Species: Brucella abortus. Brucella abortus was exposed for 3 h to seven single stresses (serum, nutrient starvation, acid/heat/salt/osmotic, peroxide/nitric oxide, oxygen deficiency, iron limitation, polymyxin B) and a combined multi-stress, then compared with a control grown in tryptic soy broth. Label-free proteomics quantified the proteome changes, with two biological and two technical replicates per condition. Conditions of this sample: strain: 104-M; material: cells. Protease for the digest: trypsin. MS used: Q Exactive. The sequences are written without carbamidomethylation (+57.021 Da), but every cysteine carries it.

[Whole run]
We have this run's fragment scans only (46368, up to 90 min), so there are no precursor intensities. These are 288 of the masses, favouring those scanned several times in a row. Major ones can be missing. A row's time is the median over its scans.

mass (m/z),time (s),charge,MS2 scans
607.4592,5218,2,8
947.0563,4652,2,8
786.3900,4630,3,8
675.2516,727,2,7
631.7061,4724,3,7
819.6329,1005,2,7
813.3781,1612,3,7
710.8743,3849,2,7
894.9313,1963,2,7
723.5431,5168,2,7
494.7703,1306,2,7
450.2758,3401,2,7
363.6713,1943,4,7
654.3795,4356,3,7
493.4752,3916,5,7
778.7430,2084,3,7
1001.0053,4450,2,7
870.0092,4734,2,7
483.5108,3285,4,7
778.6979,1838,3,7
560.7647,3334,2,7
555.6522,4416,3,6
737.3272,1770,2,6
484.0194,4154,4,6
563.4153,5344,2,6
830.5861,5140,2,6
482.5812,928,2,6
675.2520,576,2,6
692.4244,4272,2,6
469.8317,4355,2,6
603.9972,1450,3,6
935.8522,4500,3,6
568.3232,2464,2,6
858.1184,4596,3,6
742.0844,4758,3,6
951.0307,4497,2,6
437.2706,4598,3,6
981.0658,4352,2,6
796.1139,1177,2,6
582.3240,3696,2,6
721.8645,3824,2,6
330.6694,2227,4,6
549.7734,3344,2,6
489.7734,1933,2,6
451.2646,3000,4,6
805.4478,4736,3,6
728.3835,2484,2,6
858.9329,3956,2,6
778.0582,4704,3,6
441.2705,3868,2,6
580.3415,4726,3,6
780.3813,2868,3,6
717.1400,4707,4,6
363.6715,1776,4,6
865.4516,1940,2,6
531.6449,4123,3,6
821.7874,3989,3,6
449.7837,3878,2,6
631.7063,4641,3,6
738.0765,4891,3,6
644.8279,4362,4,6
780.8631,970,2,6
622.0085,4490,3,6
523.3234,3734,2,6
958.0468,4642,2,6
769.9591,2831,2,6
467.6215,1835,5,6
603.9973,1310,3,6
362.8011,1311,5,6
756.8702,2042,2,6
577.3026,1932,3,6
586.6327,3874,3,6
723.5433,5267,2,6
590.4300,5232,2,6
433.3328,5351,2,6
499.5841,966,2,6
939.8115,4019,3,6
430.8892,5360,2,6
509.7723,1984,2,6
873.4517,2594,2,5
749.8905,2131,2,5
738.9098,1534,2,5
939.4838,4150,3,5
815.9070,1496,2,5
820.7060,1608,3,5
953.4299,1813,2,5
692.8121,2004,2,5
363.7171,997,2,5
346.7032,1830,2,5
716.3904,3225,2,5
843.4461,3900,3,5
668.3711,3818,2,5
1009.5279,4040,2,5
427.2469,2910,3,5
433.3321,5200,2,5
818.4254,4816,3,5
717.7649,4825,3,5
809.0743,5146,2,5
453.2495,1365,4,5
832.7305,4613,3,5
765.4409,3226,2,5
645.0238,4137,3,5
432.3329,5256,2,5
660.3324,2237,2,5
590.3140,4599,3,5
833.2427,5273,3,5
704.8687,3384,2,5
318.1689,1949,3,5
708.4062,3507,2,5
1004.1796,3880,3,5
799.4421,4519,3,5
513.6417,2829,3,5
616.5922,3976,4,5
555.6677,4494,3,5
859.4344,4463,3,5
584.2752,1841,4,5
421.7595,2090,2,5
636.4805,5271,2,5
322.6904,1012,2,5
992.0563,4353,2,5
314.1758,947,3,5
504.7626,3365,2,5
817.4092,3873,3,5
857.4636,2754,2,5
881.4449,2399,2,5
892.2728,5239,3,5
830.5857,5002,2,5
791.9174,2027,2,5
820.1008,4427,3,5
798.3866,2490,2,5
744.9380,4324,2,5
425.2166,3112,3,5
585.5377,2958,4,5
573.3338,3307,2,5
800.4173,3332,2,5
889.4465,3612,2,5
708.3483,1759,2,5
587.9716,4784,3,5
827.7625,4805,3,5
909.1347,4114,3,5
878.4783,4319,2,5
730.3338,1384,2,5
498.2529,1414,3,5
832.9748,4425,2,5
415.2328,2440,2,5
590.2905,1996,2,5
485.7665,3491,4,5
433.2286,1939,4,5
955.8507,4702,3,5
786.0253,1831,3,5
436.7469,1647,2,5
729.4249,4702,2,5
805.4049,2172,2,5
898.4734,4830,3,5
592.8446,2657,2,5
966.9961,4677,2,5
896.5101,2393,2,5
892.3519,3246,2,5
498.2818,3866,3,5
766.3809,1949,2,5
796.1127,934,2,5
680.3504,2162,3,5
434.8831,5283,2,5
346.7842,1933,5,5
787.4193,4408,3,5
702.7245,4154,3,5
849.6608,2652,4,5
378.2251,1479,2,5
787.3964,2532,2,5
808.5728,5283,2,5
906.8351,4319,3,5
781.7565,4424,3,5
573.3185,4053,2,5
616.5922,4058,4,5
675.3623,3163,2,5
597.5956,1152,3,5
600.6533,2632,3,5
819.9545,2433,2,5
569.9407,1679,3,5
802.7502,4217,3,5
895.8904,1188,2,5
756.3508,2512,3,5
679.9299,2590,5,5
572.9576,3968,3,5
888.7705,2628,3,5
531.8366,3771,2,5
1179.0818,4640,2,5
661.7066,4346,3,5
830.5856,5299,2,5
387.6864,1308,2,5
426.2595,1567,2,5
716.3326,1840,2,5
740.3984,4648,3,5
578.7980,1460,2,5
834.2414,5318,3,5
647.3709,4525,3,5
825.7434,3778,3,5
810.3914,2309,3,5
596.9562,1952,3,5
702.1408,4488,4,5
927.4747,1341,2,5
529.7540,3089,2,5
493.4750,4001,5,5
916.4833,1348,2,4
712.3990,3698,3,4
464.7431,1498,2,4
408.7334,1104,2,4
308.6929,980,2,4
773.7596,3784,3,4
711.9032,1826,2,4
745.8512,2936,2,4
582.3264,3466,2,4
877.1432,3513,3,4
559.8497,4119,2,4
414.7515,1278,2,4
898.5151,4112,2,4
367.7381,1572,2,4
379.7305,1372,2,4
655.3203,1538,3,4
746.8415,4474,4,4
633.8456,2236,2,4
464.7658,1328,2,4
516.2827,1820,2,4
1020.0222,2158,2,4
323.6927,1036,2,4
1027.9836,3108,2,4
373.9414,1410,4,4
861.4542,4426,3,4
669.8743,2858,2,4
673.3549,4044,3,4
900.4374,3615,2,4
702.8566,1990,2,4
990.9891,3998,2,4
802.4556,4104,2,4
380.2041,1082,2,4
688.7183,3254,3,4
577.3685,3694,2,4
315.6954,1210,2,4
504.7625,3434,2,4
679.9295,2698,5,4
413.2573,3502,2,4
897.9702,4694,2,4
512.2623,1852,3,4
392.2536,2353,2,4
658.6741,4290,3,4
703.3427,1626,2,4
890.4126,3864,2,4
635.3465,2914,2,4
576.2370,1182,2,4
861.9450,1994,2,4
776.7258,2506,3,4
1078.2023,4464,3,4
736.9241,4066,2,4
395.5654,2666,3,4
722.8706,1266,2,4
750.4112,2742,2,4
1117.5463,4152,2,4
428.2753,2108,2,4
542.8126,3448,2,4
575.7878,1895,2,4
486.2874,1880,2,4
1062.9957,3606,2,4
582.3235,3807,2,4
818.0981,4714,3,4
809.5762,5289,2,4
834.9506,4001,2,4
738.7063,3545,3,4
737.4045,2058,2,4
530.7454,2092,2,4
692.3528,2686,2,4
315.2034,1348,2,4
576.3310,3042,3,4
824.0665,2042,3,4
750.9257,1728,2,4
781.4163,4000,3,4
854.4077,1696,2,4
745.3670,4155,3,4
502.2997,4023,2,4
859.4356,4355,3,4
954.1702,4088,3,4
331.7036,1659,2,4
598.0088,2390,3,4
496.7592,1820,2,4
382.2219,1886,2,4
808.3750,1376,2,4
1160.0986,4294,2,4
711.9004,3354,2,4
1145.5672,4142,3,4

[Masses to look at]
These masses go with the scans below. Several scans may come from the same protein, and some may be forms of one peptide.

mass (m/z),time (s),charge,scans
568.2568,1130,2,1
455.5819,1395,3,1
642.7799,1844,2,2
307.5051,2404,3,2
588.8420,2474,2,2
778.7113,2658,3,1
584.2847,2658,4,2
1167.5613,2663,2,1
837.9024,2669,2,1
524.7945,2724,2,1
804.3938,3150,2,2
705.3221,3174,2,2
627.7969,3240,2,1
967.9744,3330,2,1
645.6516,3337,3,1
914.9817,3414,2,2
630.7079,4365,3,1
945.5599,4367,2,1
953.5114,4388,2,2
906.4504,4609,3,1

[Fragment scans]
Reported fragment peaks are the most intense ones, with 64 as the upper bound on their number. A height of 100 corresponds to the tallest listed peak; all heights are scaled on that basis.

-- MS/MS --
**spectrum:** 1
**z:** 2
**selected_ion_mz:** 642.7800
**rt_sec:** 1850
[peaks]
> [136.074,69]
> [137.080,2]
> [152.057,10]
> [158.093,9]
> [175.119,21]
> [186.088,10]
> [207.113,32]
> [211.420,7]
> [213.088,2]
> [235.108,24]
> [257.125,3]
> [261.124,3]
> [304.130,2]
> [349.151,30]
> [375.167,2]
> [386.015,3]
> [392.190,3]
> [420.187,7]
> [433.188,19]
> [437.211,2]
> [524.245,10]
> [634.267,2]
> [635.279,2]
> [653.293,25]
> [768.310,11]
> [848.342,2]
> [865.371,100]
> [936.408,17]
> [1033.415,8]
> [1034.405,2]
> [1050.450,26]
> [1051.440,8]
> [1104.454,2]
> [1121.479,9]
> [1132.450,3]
Best candidate: YANAPDESFDR (prob. 99%)
Protein: PepS, aminopeptidase (pepS, Q57AB6)
Assigned peaks: 175.12 = y1+, 437.21 = y3+, 524.25 = y4+, 653.29 = y5+, 768.31 = y6+, 865.37 = y7+, 433.19 = y7++, 936.41 = y8+, 1050.45 = y9+, 1121.48 = y10+, 235.11 = b2+, 349.15 = b3+, 420.19 = b4+, 848.34 = b8+, 158.09 = y1-NH3+, 635.28 = y5-H2O+, 1033.42 = y9-NH3+, 1104.45 = y10-NH3+, 207.11 = a2+, 392.19 = a4+, 634.27 = p-NH3++, 186.09 = int AN, 213.09 = int PD, 257.13 = int ANA, 136.07 = imm. Y

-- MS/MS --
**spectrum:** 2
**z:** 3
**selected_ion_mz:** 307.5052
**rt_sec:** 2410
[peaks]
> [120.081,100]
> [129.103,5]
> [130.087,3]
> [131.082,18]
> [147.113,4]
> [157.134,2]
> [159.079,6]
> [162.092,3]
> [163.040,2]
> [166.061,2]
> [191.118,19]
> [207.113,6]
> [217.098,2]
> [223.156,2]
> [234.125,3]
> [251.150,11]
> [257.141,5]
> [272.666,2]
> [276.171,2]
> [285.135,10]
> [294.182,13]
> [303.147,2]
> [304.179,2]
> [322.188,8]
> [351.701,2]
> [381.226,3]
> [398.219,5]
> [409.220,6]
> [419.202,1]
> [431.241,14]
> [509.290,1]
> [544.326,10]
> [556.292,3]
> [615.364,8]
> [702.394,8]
Best candidate: AFSALHFK (prob. 99%)
Protein: PepS, aminopeptidase (pepS, Q57AB6)
Assigned peaks: 147.11 = y1+, 294.18 = y2+, 431.24 = y3+, 544.33 = y4+, 272.67 = y4++, 615.36 = y5+, 702.39 = y6+, 351.70 = y6++, 129.10 = y1-H2O+, 130.09 = y1-NH3+, 276.17 = y2-H2O+, 191.12 = a2+, 223.16 = int LH-CO, 251.15 = int LH, 257.14 = int HF-CO, 285.14 = int HF, 322.19 = int ALH, 398.22 = int LHF, 409.22 = int SALH, 120.08 = imm. F

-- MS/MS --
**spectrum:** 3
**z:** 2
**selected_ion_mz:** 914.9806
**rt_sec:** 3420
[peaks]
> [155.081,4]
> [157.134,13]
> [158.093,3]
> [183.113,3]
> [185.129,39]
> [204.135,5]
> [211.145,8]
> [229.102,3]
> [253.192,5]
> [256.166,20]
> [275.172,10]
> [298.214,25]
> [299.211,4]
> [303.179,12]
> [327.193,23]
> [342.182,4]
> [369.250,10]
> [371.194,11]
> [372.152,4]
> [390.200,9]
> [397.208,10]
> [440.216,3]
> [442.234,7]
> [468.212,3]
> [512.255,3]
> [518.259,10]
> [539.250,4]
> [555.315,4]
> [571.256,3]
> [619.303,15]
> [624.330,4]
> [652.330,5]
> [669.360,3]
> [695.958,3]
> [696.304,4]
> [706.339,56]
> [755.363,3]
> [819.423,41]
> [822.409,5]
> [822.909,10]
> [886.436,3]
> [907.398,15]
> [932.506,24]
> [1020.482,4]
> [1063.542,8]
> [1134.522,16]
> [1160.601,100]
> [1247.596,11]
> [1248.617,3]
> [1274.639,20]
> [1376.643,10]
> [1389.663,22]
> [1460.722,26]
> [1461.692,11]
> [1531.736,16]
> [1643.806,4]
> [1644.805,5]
Best candidate: LAIAADNPMLLSTQDAGK (prob. 99%)
Protein: PepS, aminopeptidase (pepS, Q57AB6)
Assigned peaks: 204.14 = y2+, 275.17 = y3+, 390.20 = y4+, 518.26 = y5+, 619.30 = y6+, 706.34 = y7+, 819.42 = y8+, 932.51 = y9+, 1063.54 = y10+, 1160.60 = y11+, 1274.64 = y12+, 1389.66 = y13+, 1460.72 = y14+, 1531.74 = y15+, 1644.81 = y16+, 822.91 = y16++, 185.13 = b2+, 298.21 = b3+, 369.25 = b4+, 555.32 = b6+, 669.36 = b7+, 652.33 = b7-NH3+, 157.13 = a2+, 229.10 = int PM, 256.17 = int AIA, 342.18 = int PML, 371.19 = int IAAD, 372.15 = int AADN

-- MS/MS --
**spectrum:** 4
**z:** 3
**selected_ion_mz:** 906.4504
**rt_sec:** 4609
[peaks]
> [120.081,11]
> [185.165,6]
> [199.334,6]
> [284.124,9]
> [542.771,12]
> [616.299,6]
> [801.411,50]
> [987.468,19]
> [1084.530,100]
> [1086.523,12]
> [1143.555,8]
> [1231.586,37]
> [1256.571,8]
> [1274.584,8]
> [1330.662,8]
Best candidate: IVSYPNPDWAMLVFPGEPEEVATR (prob. 90%)
Protein: PepS, aminopeptidase (pepS, Q57AB6)
Assigned peaks: 801.41 = y7+, 987.47 = y9+, 1084.53 = y10+, 542.77 = y10++, 1231.59 = y11+, 616.30 = y11++, 1330.66 = y12+, 1143.56 = b10+, 1274.58 = b11+, 1256.57 = b11-H2O+, 185.17 = a2+, 284.12 = int PGE, 120.08 = imm. F

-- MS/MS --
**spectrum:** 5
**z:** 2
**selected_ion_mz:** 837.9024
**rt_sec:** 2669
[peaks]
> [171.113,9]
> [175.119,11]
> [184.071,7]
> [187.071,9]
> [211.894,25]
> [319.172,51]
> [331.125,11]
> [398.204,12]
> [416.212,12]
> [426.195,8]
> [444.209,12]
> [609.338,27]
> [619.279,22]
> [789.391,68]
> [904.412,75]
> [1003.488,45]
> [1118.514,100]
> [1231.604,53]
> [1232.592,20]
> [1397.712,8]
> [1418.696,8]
Best candidate: IGSGEIDVDGINADGSR (prob. 99%)
Protein: PepS, aminopeptidase (pepS, Q57AB6)
Assigned peaks: 175.12 = y1+, 319.17 = y3+, 619.28 = y6+, 789.39 = y8+, 904.41 = y9+, 1003.49 = y10+, 1118.51 = y11+, 1231.60 = y12+, 171.11 = b2+, 444.21 = b5+, 426.20 = b5-H2O+, 416.21 = a5+, 187.07 = int GE, 331.13 = int GSGE

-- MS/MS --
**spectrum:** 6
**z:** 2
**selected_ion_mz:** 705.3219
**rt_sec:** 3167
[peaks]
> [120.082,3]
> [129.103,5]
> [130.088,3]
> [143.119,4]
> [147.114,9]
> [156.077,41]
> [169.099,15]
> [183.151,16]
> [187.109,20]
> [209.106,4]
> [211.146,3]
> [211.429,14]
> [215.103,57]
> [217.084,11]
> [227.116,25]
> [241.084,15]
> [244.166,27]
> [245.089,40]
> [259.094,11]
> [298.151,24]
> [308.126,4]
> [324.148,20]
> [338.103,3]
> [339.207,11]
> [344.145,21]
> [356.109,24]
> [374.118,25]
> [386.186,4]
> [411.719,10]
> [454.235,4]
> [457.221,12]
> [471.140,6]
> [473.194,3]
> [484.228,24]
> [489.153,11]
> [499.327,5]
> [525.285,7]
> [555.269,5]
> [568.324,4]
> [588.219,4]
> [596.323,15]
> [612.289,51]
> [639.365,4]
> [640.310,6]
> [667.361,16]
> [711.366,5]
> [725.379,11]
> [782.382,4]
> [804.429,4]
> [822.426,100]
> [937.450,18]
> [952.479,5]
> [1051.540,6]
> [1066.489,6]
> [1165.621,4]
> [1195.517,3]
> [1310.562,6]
Best candidate: VDEEDPIGAWAAH (prob. 99%)
Protein: PepS, aminopeptidase (pepS, Q57AB6)
Assigned peaks: 156.08 = y1+, 227.12 = y2+, 298.15 = y3+, 484.23 = y4+, 555.27 = y5+, 612.29 = y6+, 725.38 = y7+, 822.43 = y8+, 411.72 = y8++, 937.45 = y9+, 1066.49 = y10+, 1195.52 = y11+, 1310.56 = y12+, 215.10 = b2+, 344.15 = b3+, 473.19 = b4+, 588.22 = b5+, 187.11 = a2+, 183.15 = int PI-CO, 211.15 = int PI, 241.08 = int EE-H2O, 259.09 = int EE, 356.11 = int DEE-H2O, 374.12 = int DEE, 525.29 = int PIGAW, 596.32 = int PIGAWA

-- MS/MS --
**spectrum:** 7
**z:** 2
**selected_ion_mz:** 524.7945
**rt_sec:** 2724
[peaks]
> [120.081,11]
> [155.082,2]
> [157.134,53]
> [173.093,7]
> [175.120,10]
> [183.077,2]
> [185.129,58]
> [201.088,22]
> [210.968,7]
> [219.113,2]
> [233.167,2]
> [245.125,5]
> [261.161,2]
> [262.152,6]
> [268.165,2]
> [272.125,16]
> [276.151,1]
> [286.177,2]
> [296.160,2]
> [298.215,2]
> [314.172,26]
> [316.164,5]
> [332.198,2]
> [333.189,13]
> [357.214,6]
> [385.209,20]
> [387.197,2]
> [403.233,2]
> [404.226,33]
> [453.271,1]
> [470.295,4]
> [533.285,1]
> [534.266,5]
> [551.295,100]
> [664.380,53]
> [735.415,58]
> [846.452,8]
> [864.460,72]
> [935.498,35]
Best candidate: LAEAIFAASR (prob. 99%)
Protein: PepS, aminopeptidase (pepS, Q57AB6)
Assigned peaks: 175.12 = y1+, 262.15 = y2+, 333.19 = y3+, 404.23 = y4+, 551.30 = y5+, 276.15 = y5++, 664.38 = y6+, 735.42 = y7+, 864.46 = y8+, 935.50 = y9+, 185.13 = b2+, 314.17 = b3+, 385.21 = b4+, 245.13 = y2-NH3+, 316.16 = y3-NH3+, 387.20 = y4-NH3+, 533.29 = y5-H2O+, 534.27 = y5-NH3+, 846.45 = y8-H2O+, 296.16 = b3-H2O+, 157.13 = a2+, 286.18 = a3+, 357.21 = a4+, 173.09 = int AE-CO, 183.08 = int AE-H2O, 201.09 = int AE, 219.11 = int FA, 233.17 = int IF-CO, 261.16 = int IF, 272.13 = int AEA, 332.20 = int AIF, 403.23 = int AIFA, 120.08 = imm. F

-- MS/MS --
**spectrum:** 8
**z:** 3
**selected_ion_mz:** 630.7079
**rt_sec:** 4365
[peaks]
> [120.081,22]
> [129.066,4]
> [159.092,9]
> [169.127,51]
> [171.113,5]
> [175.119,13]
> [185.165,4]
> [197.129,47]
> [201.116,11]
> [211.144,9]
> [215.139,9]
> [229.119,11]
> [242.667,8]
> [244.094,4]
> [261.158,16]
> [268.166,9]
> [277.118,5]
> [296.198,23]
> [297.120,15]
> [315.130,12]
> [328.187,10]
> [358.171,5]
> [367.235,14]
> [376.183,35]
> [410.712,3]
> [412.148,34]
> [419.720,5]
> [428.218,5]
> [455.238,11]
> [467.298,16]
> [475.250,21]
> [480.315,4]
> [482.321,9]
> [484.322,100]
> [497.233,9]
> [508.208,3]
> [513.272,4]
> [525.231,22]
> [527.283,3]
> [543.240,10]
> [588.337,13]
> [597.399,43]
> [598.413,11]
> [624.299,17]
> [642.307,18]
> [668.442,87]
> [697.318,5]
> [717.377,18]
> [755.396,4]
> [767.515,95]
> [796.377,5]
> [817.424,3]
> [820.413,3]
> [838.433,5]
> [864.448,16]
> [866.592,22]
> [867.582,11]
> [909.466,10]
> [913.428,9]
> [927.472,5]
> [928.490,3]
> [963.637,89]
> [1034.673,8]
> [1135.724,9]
Best candidate: EGQDLVITAPVVALPLVR (prob. 99%)
Protein: PepS, aminopeptidase (pepS, Q57AB6)
Assigned peaks: 175.12 = y1+, 484.32 = y4+, 242.67 = y4++, 597.40 = y5+, 668.44 = y6+, 767.52 = y7+, 866.59 = y8+, 963.64 = y9+, 482.32 = y9++, 1034.67 = y10+, 1135.72 = y11+, 315.13 = b3+, 543.24 = b5+, 642.31 = b6+, 755.40 = b7+, 927.47 = b9+, 467.30 = y4-NH3+, 297.12 = b3-H2O+, 412.15 = b4-H2O+, 525.23 = b5-H2O+, 624.30 = b6-H2O+, 838.43 = b8-H2O+, 909.47 = b9-H2O+, 171.11 = int VA, 197.13 = int PV, 211.14 = int LP, 215.14 = int IT, 229.12 = int DL, 244.09 = int QD, 268.17 = int APV, 296.20 = int PVV, 328.19 = int DLV, 367.24 = int APVV, 480.32 = int PVVAL

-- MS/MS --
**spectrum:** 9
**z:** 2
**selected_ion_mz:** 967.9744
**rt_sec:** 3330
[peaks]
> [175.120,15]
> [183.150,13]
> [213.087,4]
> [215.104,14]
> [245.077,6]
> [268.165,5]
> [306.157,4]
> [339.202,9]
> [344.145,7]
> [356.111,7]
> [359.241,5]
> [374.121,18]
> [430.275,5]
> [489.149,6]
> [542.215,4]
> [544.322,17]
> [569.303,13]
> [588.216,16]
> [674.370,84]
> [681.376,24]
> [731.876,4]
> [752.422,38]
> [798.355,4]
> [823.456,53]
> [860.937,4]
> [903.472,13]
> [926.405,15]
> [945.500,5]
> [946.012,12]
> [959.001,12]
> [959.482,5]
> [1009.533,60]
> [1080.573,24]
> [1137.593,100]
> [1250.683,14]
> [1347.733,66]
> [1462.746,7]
Compared with scan 6, the neutral mass is about 525.30 Da heavier. Shared peaks include that scan's b2+, b3+ and b5+. Moved by the same mass: that scan's y1+ to 681.38 (y6+ here), y2+ to 752.42 (y7+ here), y3+ to 823.46 (y8+ here), y4+ to 1009.53 (y9+ here), y5+ to 1080.57 (y10+ here).
Best candidate: VDEEDPIGAWAAHNAALR (prob. 99%)
Protein: PepS, aminopeptidase (pepS, Q57AB6)
Assigned peaks: 175.12 = y1+, 359.24 = y3+, 430.28 = y4+, 544.32 = y5+, 681.38 = y6+, 752.42 = y7+, 823.46 = y8+, 1009.53 = y9+, 1080.57 = y10+, 1137.59 = y11+, 569.30 = y11++, 1250.68 = y12+, 1347.73 = y13+, 674.37 = y13++, 1462.75 = y14+, 731.88 = y14++, 860.94 = y16++, 215.10 = b2+, 344.15 = b3+, 588.22 = b5+, 798.36 = b7+, 926.41 = b9+, 213.09 = int DP, 245.08 = int DE, 268.17 = int PIG, 339.20 = int PIGA, 356.11 = int DEE-H2O, 374.12 = int DEE, 489.15 = int DEED

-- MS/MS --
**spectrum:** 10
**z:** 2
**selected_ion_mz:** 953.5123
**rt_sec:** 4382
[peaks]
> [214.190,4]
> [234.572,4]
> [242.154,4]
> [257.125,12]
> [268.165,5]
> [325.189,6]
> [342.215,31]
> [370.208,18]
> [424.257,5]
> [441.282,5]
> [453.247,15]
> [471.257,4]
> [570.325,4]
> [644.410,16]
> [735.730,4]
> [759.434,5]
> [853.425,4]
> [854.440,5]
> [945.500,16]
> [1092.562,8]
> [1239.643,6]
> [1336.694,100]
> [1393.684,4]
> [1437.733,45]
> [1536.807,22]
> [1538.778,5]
Best candidate: AGAGLVTPFFADDAITLAR (prob. 99%)
Protein: PepS, aminopeptidase (pepS, Q57AB6)
Assigned peaks: 644.41 = y6+, 759.43 = y7+, 945.50 = y9+, 1092.56 = y10+, 1239.64 = y11+, 1336.69 = y12+, 1437.73 = y13+, 1536.81 = y14+, 257.13 = b4+, 370.21 = b5+, 570.33 = b7+, 342.22 = y3-NH3+

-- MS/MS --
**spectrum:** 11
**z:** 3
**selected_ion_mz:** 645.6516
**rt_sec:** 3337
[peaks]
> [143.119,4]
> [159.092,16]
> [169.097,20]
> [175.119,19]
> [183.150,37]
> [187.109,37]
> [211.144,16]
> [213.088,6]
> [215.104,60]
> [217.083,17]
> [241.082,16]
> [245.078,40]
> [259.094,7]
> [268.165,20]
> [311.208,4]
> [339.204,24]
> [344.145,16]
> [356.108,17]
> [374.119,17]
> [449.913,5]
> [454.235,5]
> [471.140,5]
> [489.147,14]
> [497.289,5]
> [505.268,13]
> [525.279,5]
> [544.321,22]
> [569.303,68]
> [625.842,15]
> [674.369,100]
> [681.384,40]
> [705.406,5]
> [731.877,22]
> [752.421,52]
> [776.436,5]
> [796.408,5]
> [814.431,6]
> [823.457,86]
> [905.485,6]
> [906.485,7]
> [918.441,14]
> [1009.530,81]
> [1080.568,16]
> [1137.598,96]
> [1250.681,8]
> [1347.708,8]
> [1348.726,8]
The same neutral mass as scan 9, in a different charge state and at about the same time. Shared peaks include that scan's y9+, y10+, y11+, y11++, y12+, y13+, y13++ and y14++.
Best candidate: VDEEDPIGAWAAHNAALR (prob. 99%)
Protein: PepS, aminopeptidase (pepS, Q57AB6)
Assigned peaks: 175.12 = y1+, 544.32 = y5+, 681.38 = y6+, 752.42 = y7+, 823.46 = y8+, 1009.53 = y9+, 505.27 = y9++, 1080.57 = y10+, 1137.60 = y11+, 569.30 = y11++, 1250.68 = y12+, 625.84 = y12++, 1347.71 = y13+, 674.37 = y13++, 731.88 = y14++, 796.41 = y15++, 918.44 = y17++, 215.10 = b2+, 344.15 = b3+, 187.11 = a2+, 183.15 = int PI-CO, 211.14 = int PI, 213.09 = int DP, 217.08 = int DE-CO, 241.08 = int EE-H2O, 245.08 = int DE, 259.09 = int EE, 268.17 = int PIG, 339.20 = int PIGA, 356.11 = int DEE-H2O, 374.12 = int DEE, 489.15 = int DEED, 159.09 = imm. W

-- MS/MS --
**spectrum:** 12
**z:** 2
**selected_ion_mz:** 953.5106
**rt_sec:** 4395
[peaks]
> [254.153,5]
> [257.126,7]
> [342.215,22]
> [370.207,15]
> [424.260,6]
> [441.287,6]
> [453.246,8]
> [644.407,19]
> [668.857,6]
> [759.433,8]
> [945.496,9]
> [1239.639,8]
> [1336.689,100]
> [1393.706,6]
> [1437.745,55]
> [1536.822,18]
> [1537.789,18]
The same precursor as scan 10 and at about the same time. Shared peaks include that scan's b5+, y6+, y7+, y9+, y11+, y12+, y13+ and y14+.
Best candidate: AGAGLVTPFFADDAITLAR (prob. 90%)
Protein: PepS, aminopeptidase (pepS, Q57AB6)
Assigned peaks: 644.41 = y6+, 759.43 = y7+, 945.50 = y9+, 1239.64 = y11+, 1336.69 = y12+, 668.86 = y12++, 1437.75 = y13+, 1536.82 = y14+, 257.13 = b4+, 370.21 = b5+, 342.22 = y3-NH3+

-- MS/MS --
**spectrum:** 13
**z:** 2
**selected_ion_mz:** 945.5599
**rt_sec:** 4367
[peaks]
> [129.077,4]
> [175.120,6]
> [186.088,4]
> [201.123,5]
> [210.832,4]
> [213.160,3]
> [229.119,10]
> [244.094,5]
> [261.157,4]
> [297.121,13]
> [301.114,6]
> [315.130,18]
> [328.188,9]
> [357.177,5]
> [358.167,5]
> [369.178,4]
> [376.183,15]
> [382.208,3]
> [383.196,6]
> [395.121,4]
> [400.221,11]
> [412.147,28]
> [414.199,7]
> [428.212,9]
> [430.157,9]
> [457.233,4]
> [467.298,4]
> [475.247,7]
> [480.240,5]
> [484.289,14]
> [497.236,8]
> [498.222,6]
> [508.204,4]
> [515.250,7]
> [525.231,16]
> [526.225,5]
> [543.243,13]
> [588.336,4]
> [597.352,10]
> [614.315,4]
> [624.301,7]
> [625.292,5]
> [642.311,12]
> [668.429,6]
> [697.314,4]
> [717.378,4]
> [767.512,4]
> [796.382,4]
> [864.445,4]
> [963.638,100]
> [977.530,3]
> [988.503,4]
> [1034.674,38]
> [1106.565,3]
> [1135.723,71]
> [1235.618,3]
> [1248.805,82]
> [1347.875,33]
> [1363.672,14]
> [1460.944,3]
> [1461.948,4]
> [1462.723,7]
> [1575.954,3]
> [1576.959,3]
The same neutral mass as scan 8, in a different charge state and at about the same time. Shared peaks include scan 8's b3+, b5+, b6+, y1+, y7+, y9+, y10+ and y11+.
Best candidate: EGQDLVITAPVVALPLVR (prob. 99%)
Protein: PepS, aminopeptidase (pepS, Q57AB6)
Assigned peaks: 175.12 = y1+, 767.51 = y7+, 963.64 = y9+, 1034.67 = y10+, 1135.72 = y11+, 1248.81 = y12+, 1347.88 = y13+, 315.13 = b3+, 430.16 = b4+, 543.24 = b5+, 642.31 = b6+, 467.30 = y4-NH3+, 297.12 = b3-H2O+, 412.15 = b4-H2O+, 525.23 = b5-H2O+, 624.30 = b6-H2O+, 1106.57 = b11-NH3+, 515.25 = a5+, 614.32 = a6+, 186.09 = int GQ, 201.12 = int DL-CO, 213.16 = int LV, 229.12 = int DL, 244.09 = int QD, 301.11 = int GQD, 328.19 = int DLV, 357.18 = int QDL, 414.20 = int GQDL

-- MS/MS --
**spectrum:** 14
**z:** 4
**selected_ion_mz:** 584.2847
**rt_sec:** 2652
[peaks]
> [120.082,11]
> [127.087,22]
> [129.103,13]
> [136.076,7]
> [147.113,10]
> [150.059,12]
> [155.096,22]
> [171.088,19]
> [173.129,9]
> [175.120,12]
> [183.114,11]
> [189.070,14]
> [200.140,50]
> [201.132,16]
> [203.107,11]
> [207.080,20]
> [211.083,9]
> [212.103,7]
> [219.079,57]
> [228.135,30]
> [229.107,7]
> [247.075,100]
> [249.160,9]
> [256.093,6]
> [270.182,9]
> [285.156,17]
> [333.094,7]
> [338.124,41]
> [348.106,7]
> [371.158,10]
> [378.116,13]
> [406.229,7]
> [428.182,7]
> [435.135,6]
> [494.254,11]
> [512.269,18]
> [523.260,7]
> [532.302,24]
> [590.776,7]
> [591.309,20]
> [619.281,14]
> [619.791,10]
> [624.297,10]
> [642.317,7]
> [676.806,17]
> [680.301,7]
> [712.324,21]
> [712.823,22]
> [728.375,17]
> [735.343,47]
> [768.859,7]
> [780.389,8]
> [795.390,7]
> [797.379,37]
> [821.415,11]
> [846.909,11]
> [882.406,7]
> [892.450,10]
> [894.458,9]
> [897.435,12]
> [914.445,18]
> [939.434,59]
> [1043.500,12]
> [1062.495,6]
Best candidate: GPGTDLTVGLADGHEWHGGASTAK (prob. 99%)
Protein: PepS, aminopeptidase (pepS, Q57AB6)
Assigned peaks: 147.11 = y1+, 406.23 = y4+, 591.31 = y7+, 728.38 = y8+, 914.45 = y9+, 1043.50 = y10+, 590.78 = y11++, 619.28 = y12++, 676.81 = y13++, 712.32 = y14++, 768.86 = y15++, 797.38 = y16++, 846.91 = y17++, 897.44 = y18++, 212.10 = b3+, 428.18 = b5+, 642.32 = b7+, 129.10 = y1-H2O+, 200.14 = y2-H2O+, 523.26 = b6-H2O+, 624.30 = b7-H2O+, 780.39 = b9-H2O+, 127.09 = a2+, 270.18 = int VGL, 371.16 = int PGTD, 712.82 = y14++ 13C

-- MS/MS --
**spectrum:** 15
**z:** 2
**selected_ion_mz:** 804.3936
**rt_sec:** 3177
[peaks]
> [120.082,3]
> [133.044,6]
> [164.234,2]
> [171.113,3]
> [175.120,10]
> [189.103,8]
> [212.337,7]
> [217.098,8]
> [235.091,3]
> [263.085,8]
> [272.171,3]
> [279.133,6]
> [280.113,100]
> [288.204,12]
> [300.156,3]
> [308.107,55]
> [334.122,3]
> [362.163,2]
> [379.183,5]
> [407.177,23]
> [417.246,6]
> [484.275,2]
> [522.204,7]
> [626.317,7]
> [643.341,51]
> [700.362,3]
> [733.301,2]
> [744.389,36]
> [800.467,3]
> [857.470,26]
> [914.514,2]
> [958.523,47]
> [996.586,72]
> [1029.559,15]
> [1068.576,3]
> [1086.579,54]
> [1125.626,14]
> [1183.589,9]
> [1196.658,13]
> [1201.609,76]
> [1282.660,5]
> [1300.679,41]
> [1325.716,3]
Best candidate: CFVDGATLTPEEIR (prob. 99%)
Protein: PepS, aminopeptidase (pepS, Q57AB6)
Assigned peaks: 175.12 = y1+, 288.20 = y2+, 417.25 = y3+, 643.34 = y5+, 744.39 = y6+, 857.47 = y7+, 958.52 = y8+, 1029.56 = y9+, 1086.58 = y10+, 1201.61 = y11+, 1300.68 = y12+, 308.11 = b2+, 407.18 = b3+, 522.20 = b4+, 626.32 = y5-NH3+, 1068.58 = y10-H2O+, 1183.59 = y11-H2O+, 1282.66 = y12-H2O+, 733.30 = b7-H2O+, 133.04 = a1+, 280.11 = a2+, 379.18 = a3+, 120.08 = imm. F
Likely co-fragmented peptide: LGLEAEPVSTQVIPR, 2+, precursor 804.95. Ions: 171.11 = b2+, 272.17 = y2+, 484.28 = b5+, 800.47 = y7+, 996.59 = y9+, 1125.63 = y10+, 1196.66 = y11+, 1325.72 = y12+

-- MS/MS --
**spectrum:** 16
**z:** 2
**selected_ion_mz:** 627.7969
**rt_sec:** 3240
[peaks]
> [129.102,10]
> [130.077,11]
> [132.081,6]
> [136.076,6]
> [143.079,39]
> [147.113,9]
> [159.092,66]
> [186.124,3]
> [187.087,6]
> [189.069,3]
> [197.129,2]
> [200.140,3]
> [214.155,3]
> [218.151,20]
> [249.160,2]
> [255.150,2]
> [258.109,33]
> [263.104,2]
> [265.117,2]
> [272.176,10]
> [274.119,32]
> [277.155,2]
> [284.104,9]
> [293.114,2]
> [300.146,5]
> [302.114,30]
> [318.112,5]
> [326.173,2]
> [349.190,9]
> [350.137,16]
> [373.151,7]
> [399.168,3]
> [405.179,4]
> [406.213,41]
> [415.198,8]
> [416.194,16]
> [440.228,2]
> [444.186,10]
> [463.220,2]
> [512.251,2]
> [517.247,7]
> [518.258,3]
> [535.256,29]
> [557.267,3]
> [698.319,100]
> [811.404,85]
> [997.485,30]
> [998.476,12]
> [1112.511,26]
Best candidate: AADWLYEGMAK (prob. 99%)
Protein: PepS, aminopeptidase (pepS, Q57AB6)
Assigned peaks: 147.11 = y1+, 218.15 = y2+, 349.19 = y3+, 406.21 = y4+, 535.26 = y5+, 698.32 = y6+, 811.40 = y7+, 997.49 = y8+, 1112.51 = y9+, 258.11 = b3+, 444.19 = b4+, 129.10 = y1-H2O+, 200.14 = y2-H2O+, 517.25 = y5-H2O+, 416.19 = a4+, 189.07 = int GM, 249.16 = int LY-CO, 265.12 = int YE-CO, 274.12 = int DW-CO, 277.16 = int LY, 293.11 = int YE, 302.11 = int DW, 318.11 = int EGM, 350.14 = int YEG, 373.15 = int ADW, 415.20 = int DWL, 463.22 = int LYEG, 136.08 = imm. Y, 159.09 = imm. W

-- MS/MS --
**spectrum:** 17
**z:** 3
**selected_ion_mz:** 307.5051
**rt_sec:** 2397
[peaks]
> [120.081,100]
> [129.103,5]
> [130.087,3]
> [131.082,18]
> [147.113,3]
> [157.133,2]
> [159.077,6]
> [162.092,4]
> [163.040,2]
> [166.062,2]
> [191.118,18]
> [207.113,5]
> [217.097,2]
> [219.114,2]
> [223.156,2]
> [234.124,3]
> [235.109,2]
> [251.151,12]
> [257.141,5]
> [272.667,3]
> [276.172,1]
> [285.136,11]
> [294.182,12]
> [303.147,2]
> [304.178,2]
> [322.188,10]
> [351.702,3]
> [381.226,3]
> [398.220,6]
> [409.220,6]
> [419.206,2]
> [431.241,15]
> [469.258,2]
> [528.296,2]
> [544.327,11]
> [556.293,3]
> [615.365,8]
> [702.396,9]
Same precursor as scan 2 and at about the same time. Recurring here: that scan's y1+, y2+, y3+, y4+, y4++, y5+, y6+ and y6++.
Best candidate: AFSALHFK (prob. 99%)
Protein: PepS, aminopeptidase (pepS, Q57AB6)
Assigned peaks: 147.11 = y1+, 294.18 = y2+, 431.24 = y3+, 544.33 = y4+, 272.67 = y4++, 615.37 = y5+, 702.40 = y6+, 351.70 = y6++, 219.11 = b2+, 129.10 = y1-H2O+, 130.09 = y1-NH3+, 276.17 = y2-H2O+, 191.12 = a2+, 131.08 = int SA-CO, 159.08 = int SA, 207.11 = int FS-CO, 217.10 = int FS-H2O, 223.16 = int LH-CO, 235.11 = int FS, 251.15 = int LH, 257.14 = int HF-CO, 285.14 = int HF, 322.19 = int ALH, 398.22 = int LHF, 409.22 = int SALH, 469.26 = int ALHF, 120.08 = imm. F

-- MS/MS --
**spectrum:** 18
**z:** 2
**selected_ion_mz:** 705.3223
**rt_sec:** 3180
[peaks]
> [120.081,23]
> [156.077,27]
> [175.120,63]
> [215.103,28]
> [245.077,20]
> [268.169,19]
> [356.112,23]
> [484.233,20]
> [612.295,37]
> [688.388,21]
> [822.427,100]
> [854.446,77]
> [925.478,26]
Same precursor as scan 6 and at about the same time. The peaks in common include that scan's b2+, y1+, y4+, y6+ and y8+.
Best candidate: VDEEDPIGAWAAH (prob. 90%)
Protein: PepS, aminopeptidase (pepS, Q57AB6)
Assigned peaks: 156.08 = y1+, 484.23 = y4+, 612.30 = y6+, 822.43 = y8+, 215.10 = b2+, 245.08 = int DE

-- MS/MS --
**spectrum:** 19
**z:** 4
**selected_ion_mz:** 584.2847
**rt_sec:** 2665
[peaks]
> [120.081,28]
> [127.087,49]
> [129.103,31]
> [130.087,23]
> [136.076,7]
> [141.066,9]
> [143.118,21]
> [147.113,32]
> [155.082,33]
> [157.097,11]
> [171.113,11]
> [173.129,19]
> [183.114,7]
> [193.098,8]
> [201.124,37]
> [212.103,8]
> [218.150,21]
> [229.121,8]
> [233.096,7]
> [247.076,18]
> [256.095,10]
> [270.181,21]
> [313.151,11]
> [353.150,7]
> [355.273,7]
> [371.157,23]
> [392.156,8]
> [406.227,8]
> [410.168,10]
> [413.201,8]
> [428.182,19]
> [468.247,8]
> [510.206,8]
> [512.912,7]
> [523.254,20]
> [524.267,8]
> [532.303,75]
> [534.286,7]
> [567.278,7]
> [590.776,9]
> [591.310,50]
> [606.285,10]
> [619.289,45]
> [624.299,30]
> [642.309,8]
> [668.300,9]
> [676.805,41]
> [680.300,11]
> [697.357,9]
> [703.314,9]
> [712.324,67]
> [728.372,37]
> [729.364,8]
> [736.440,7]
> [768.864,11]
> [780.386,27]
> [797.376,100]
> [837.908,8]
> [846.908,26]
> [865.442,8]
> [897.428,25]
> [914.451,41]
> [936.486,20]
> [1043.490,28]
The same precursor as scan 14 and at about the same time. The peaks in common include that scan's y11++, y12++, y13++, y14++, y15++, y16++, y17++ and y18++.
Best candidate: GPGTDLTVGLADGHEWHGGASTAK (prob. 99%)
Protein: PepS, aminopeptidase (pepS, Q57AB6)
Assigned peaks: 147.11 = y1+, 218.15 = y2+, 406.23 = y4+, 534.29 = y6+, 591.31 = y7+, 728.37 = y8+, 914.45 = y9+, 1043.49 = y10+, 590.78 = y11++, 619.29 = y12++, 413.20 = y12+++, 676.81 = y13++, 712.32 = y14++, 768.86 = y15++, 512.91 = y15+++, 797.38 = y16++, 846.91 = y17++, 897.43 = y18++, 155.08 = b2+, 212.10 = b3+, 313.15 = b4+, 428.18 = b5+, 642.31 = b7+, 129.10 = y1-H2O+, 130.09 = y1-NH3+, 201.12 = y2-NH3+, 703.31 = y14-H2O++, 837.91 = y17-H2O++, 410.17 = b5-H2O+, 523.25 = b6-H2O+, 624.30 = b7-H2O+, 780.39 = b9-H2O+, 127.09 = a2+, 143.12 = int GL-CO, 157.10 = int VG, 171.11 = int GL, 229.12 = int DL, 270.18 = int VGL, 371.16 = int PGTD

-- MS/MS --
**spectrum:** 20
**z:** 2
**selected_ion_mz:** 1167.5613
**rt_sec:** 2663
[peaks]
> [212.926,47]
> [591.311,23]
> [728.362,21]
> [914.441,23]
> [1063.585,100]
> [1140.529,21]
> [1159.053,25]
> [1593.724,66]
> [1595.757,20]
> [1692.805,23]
Same neutral mass as scan 14, at another charge and at about the same time. Recurring here: that scan's y7+, y8+ and y9+.
Best candidate: GPGTDLTVGLADGHEWHGGASTAK (prob. 60%)
Protein: PepS, aminopeptidase (pepS, Q57AB6), if the peptide is right
Assigned peaks: 591.31 = y7+, 728.36 = y8+, 914.44 = y9+, 1593.72 = y16+, 1692.81 = y17+, 1159.05 = p-NH3++

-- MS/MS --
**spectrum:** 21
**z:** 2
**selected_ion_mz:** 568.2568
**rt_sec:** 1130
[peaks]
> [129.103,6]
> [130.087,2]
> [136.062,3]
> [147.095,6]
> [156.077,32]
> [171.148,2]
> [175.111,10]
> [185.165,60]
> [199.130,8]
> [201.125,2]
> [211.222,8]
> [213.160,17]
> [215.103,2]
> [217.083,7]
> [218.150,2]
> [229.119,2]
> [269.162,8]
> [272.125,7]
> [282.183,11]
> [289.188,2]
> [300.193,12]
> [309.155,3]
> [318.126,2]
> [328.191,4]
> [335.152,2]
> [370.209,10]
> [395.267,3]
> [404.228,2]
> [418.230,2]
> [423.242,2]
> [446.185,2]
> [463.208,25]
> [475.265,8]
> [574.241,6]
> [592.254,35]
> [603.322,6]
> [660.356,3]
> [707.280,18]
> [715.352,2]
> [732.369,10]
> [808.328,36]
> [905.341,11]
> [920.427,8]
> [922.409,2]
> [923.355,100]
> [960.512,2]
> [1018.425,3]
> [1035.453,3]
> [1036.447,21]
Best candidate: VLDTDEGACR (prob. 99%)
Protein: PepS, aminopeptidase (pepS, Q57AB6)
Assigned peaks: 335.15 = y2+, 463.21 = y4+, 592.25 = y5+, 707.28 = y6+, 808.33 = y7+, 923.36 = y8+, 1036.45 = y9+, 213.16 = b2+, 328.19 = b3+, 318.13 = y2-NH3+, 446.19 = y4-NH3+, 574.24 = y5-H2O+, 905.34 = y8-H2O+, 1018.43 = y9-H2O+, 185.17 = a2+, 300.19 = a3+, 201.13 = int LD-CO, 217.08 = int DT, 229.12 = int LD

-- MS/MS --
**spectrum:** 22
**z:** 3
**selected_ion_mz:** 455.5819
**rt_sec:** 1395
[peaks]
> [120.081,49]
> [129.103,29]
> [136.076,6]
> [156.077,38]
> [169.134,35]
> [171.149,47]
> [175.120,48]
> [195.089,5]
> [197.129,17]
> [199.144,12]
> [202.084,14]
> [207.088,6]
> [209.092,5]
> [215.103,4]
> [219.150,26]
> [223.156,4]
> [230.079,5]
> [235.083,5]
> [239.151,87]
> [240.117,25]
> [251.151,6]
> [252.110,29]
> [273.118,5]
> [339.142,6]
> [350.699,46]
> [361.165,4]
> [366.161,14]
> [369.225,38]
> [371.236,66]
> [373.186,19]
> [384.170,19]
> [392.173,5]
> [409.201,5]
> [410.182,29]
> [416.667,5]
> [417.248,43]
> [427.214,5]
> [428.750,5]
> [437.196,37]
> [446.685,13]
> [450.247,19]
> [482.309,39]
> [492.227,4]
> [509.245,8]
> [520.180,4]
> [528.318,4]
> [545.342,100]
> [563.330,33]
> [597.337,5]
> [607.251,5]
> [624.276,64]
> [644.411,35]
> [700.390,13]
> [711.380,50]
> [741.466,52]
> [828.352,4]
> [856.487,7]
Best candidate: HNSAVDPVKLER (prob. 99%)
Protein: PepS, aminopeptidase (pepS, Q57AB6)
Assigned peaks: 175.12 = y1+, 417.25 = y3+, 545.34 = y4+, 644.41 = y5+, 741.47 = y6+, 371.24 = y6++, 856.49 = y7+, 428.75 = y7++, 252.11 = b2+, 339.14 = b3+, 410.18 = b4+, 509.25 = b5+, 624.28 = b6+, 361.17 = b7++, 528.32 = y4-NH3+, 235.08 = b2-NH3+, 392.17 = b4-H2O+, 492.23 = b5-NH3+, 607.25 = b6-NH3+, 273.12 = int NSA

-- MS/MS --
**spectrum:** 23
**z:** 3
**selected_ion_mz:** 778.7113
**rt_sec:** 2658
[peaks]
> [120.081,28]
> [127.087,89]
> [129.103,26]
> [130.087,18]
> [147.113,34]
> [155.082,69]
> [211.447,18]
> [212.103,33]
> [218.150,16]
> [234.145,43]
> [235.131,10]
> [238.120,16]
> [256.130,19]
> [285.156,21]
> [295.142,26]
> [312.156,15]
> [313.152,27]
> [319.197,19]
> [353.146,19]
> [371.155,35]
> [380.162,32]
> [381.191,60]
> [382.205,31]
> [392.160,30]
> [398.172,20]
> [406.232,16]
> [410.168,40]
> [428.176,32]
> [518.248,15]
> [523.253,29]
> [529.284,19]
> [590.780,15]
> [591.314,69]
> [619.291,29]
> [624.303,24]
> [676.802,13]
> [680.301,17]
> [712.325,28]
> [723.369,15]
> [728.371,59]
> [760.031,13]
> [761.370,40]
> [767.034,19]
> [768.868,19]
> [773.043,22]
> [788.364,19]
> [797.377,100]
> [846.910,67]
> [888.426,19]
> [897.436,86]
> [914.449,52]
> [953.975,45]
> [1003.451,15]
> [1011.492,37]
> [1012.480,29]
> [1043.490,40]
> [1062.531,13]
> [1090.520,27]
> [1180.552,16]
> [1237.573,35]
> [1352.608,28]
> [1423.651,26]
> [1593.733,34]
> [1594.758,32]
Same neutral mass as scan 14, in a different charge state and at about the same time. The peaks in common include scan 14's y11++, y12++, y13++, y14++, y15++, y16++, y17++ and y18++.
Best candidate: GPGTDLTVGLADGHEWHGGASTAK (prob. 99%)
Protein: PepS, aminopeptidase (pepS, Q57AB6)
Assigned peaks: 147.11 = y1+, 218.15 = y2+, 319.20 = y3+, 406.23 = y4+, 591.31 = y7+, 728.37 = y8+, 914.45 = y9+, 1043.49 = y10+, 1180.55 = y11+, 590.78 = y11++, 1237.57 = y12+, 619.29 = y12++, 1352.61 = y13+, 676.80 = y13++, 1423.65 = y14+, 712.33 = y14++, 768.87 = y15++, 1593.73 = y16+, 797.38 = y16++, 846.91 = y17++, 897.44 = y18++, 953.98 = y19++, 1011.49 = y20++, 1090.52 = y22++, 155.08 = b2+, 212.10 = b3+, 313.15 = b4+, 428.18 = b5+, 129.10 = y1-H2O+, 130.09 = y1-NH3+, 788.36 = y16-H2O++, 888.43 = y18-H2O++, 295.14 = b4-H2O+, 410.17 = b5-H2O+, 523.25 = b6-H2O+, 624.30 = b7-H2O+, 723.37 = b8-H2O+, 127.09 = a2+, 285.16 = a4+, 773.04 = p-NH3+++, 238.12 = int PGT-H2O, 256.13 = int PGT, 371.16 = int PGTD

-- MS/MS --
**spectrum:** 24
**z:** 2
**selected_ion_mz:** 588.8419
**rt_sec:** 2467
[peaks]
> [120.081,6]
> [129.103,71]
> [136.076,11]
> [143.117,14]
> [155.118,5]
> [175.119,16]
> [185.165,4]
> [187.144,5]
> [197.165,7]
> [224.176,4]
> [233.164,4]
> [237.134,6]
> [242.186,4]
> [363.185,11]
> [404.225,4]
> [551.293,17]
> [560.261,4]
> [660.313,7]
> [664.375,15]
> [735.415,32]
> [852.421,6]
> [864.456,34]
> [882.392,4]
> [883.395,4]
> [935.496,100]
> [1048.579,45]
Compared with scan 7, this peptide measures about 128.09 Da heavier. The peaks in common include scan 7's y1+, y4+, y5+, y6+, y7+, y8+ and y9+.
Best candidate: KLAEAIFAASR (prob. 99%)
Protein: PepS, aminopeptidase (pepS, Q57AB6)
Assigned peaks: 175.12 = y1+, 404.23 = y4+, 551.29 = y5+, 664.38 = y6+, 735.42 = y7+, 864.46 = y8+, 935.50 = y9+, 1048.58 = y10+, 242.19 = b2+, 224.18 = b2-H2O+, 120.08 = imm. F

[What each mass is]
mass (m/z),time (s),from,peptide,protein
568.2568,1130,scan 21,VLDTDEGACR,pepS
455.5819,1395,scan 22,HNSAVDPVKLER,pepS
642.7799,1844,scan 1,YANAPDESFDR,pepS
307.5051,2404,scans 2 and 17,AFSALHFK,pepS
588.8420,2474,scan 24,KLAEAIFAASR,pepS
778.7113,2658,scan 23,GPGTDLTVGLADGHEWHGGASTAK,pepS
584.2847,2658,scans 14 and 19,GPGTDLTVGLADGHEWHGGASTAK,pepS
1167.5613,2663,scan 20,GPGTDLTVGLADGHEWHGGASTAK (uncertain),"pepS, if the peptide is right"
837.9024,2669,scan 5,IGSGEIDVDGINADGSR,pepS
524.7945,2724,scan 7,LAEAIFAASR,pepS
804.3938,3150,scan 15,CFVDGATLTPEEIR,pepS
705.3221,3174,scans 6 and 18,VDEEDPIGAWAAH,pepS
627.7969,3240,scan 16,AADWLYEGMAK,pepS
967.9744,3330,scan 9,VDEEDPIGAWAAHNAALR,pepS
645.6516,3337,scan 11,VDEEDPIGAWAAHNAALR,pepS
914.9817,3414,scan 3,LAIAADNPMLLSTQDAGK,pepS
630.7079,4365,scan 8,EGQDLVITAPVVALPLVR,pepS
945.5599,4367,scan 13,EGQDLVITAPVVALPLVR,pepS
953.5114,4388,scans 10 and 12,AGAGLVTPFFADDAITLAR,pepS
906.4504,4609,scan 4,IVSYPNPDWAMLVFPGEPEEVATR,pepS

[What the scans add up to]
- Scans 1, 2, 3, 4, 5, 6, 7, 8, 9, 10, 11, 12, 13, 14, 15, 16, 17, 18, 19, 21, 22, 23 and 24: 16 peptides of PepS, aminopeptidase (pepS, Q57AB6). These scans cover residues 6-17, 31-48, 57-97, 106-123, 151-203, 213-244, 311-320, 362-375 and 390-406 of its 417 residues. Scan 20 may belong here too.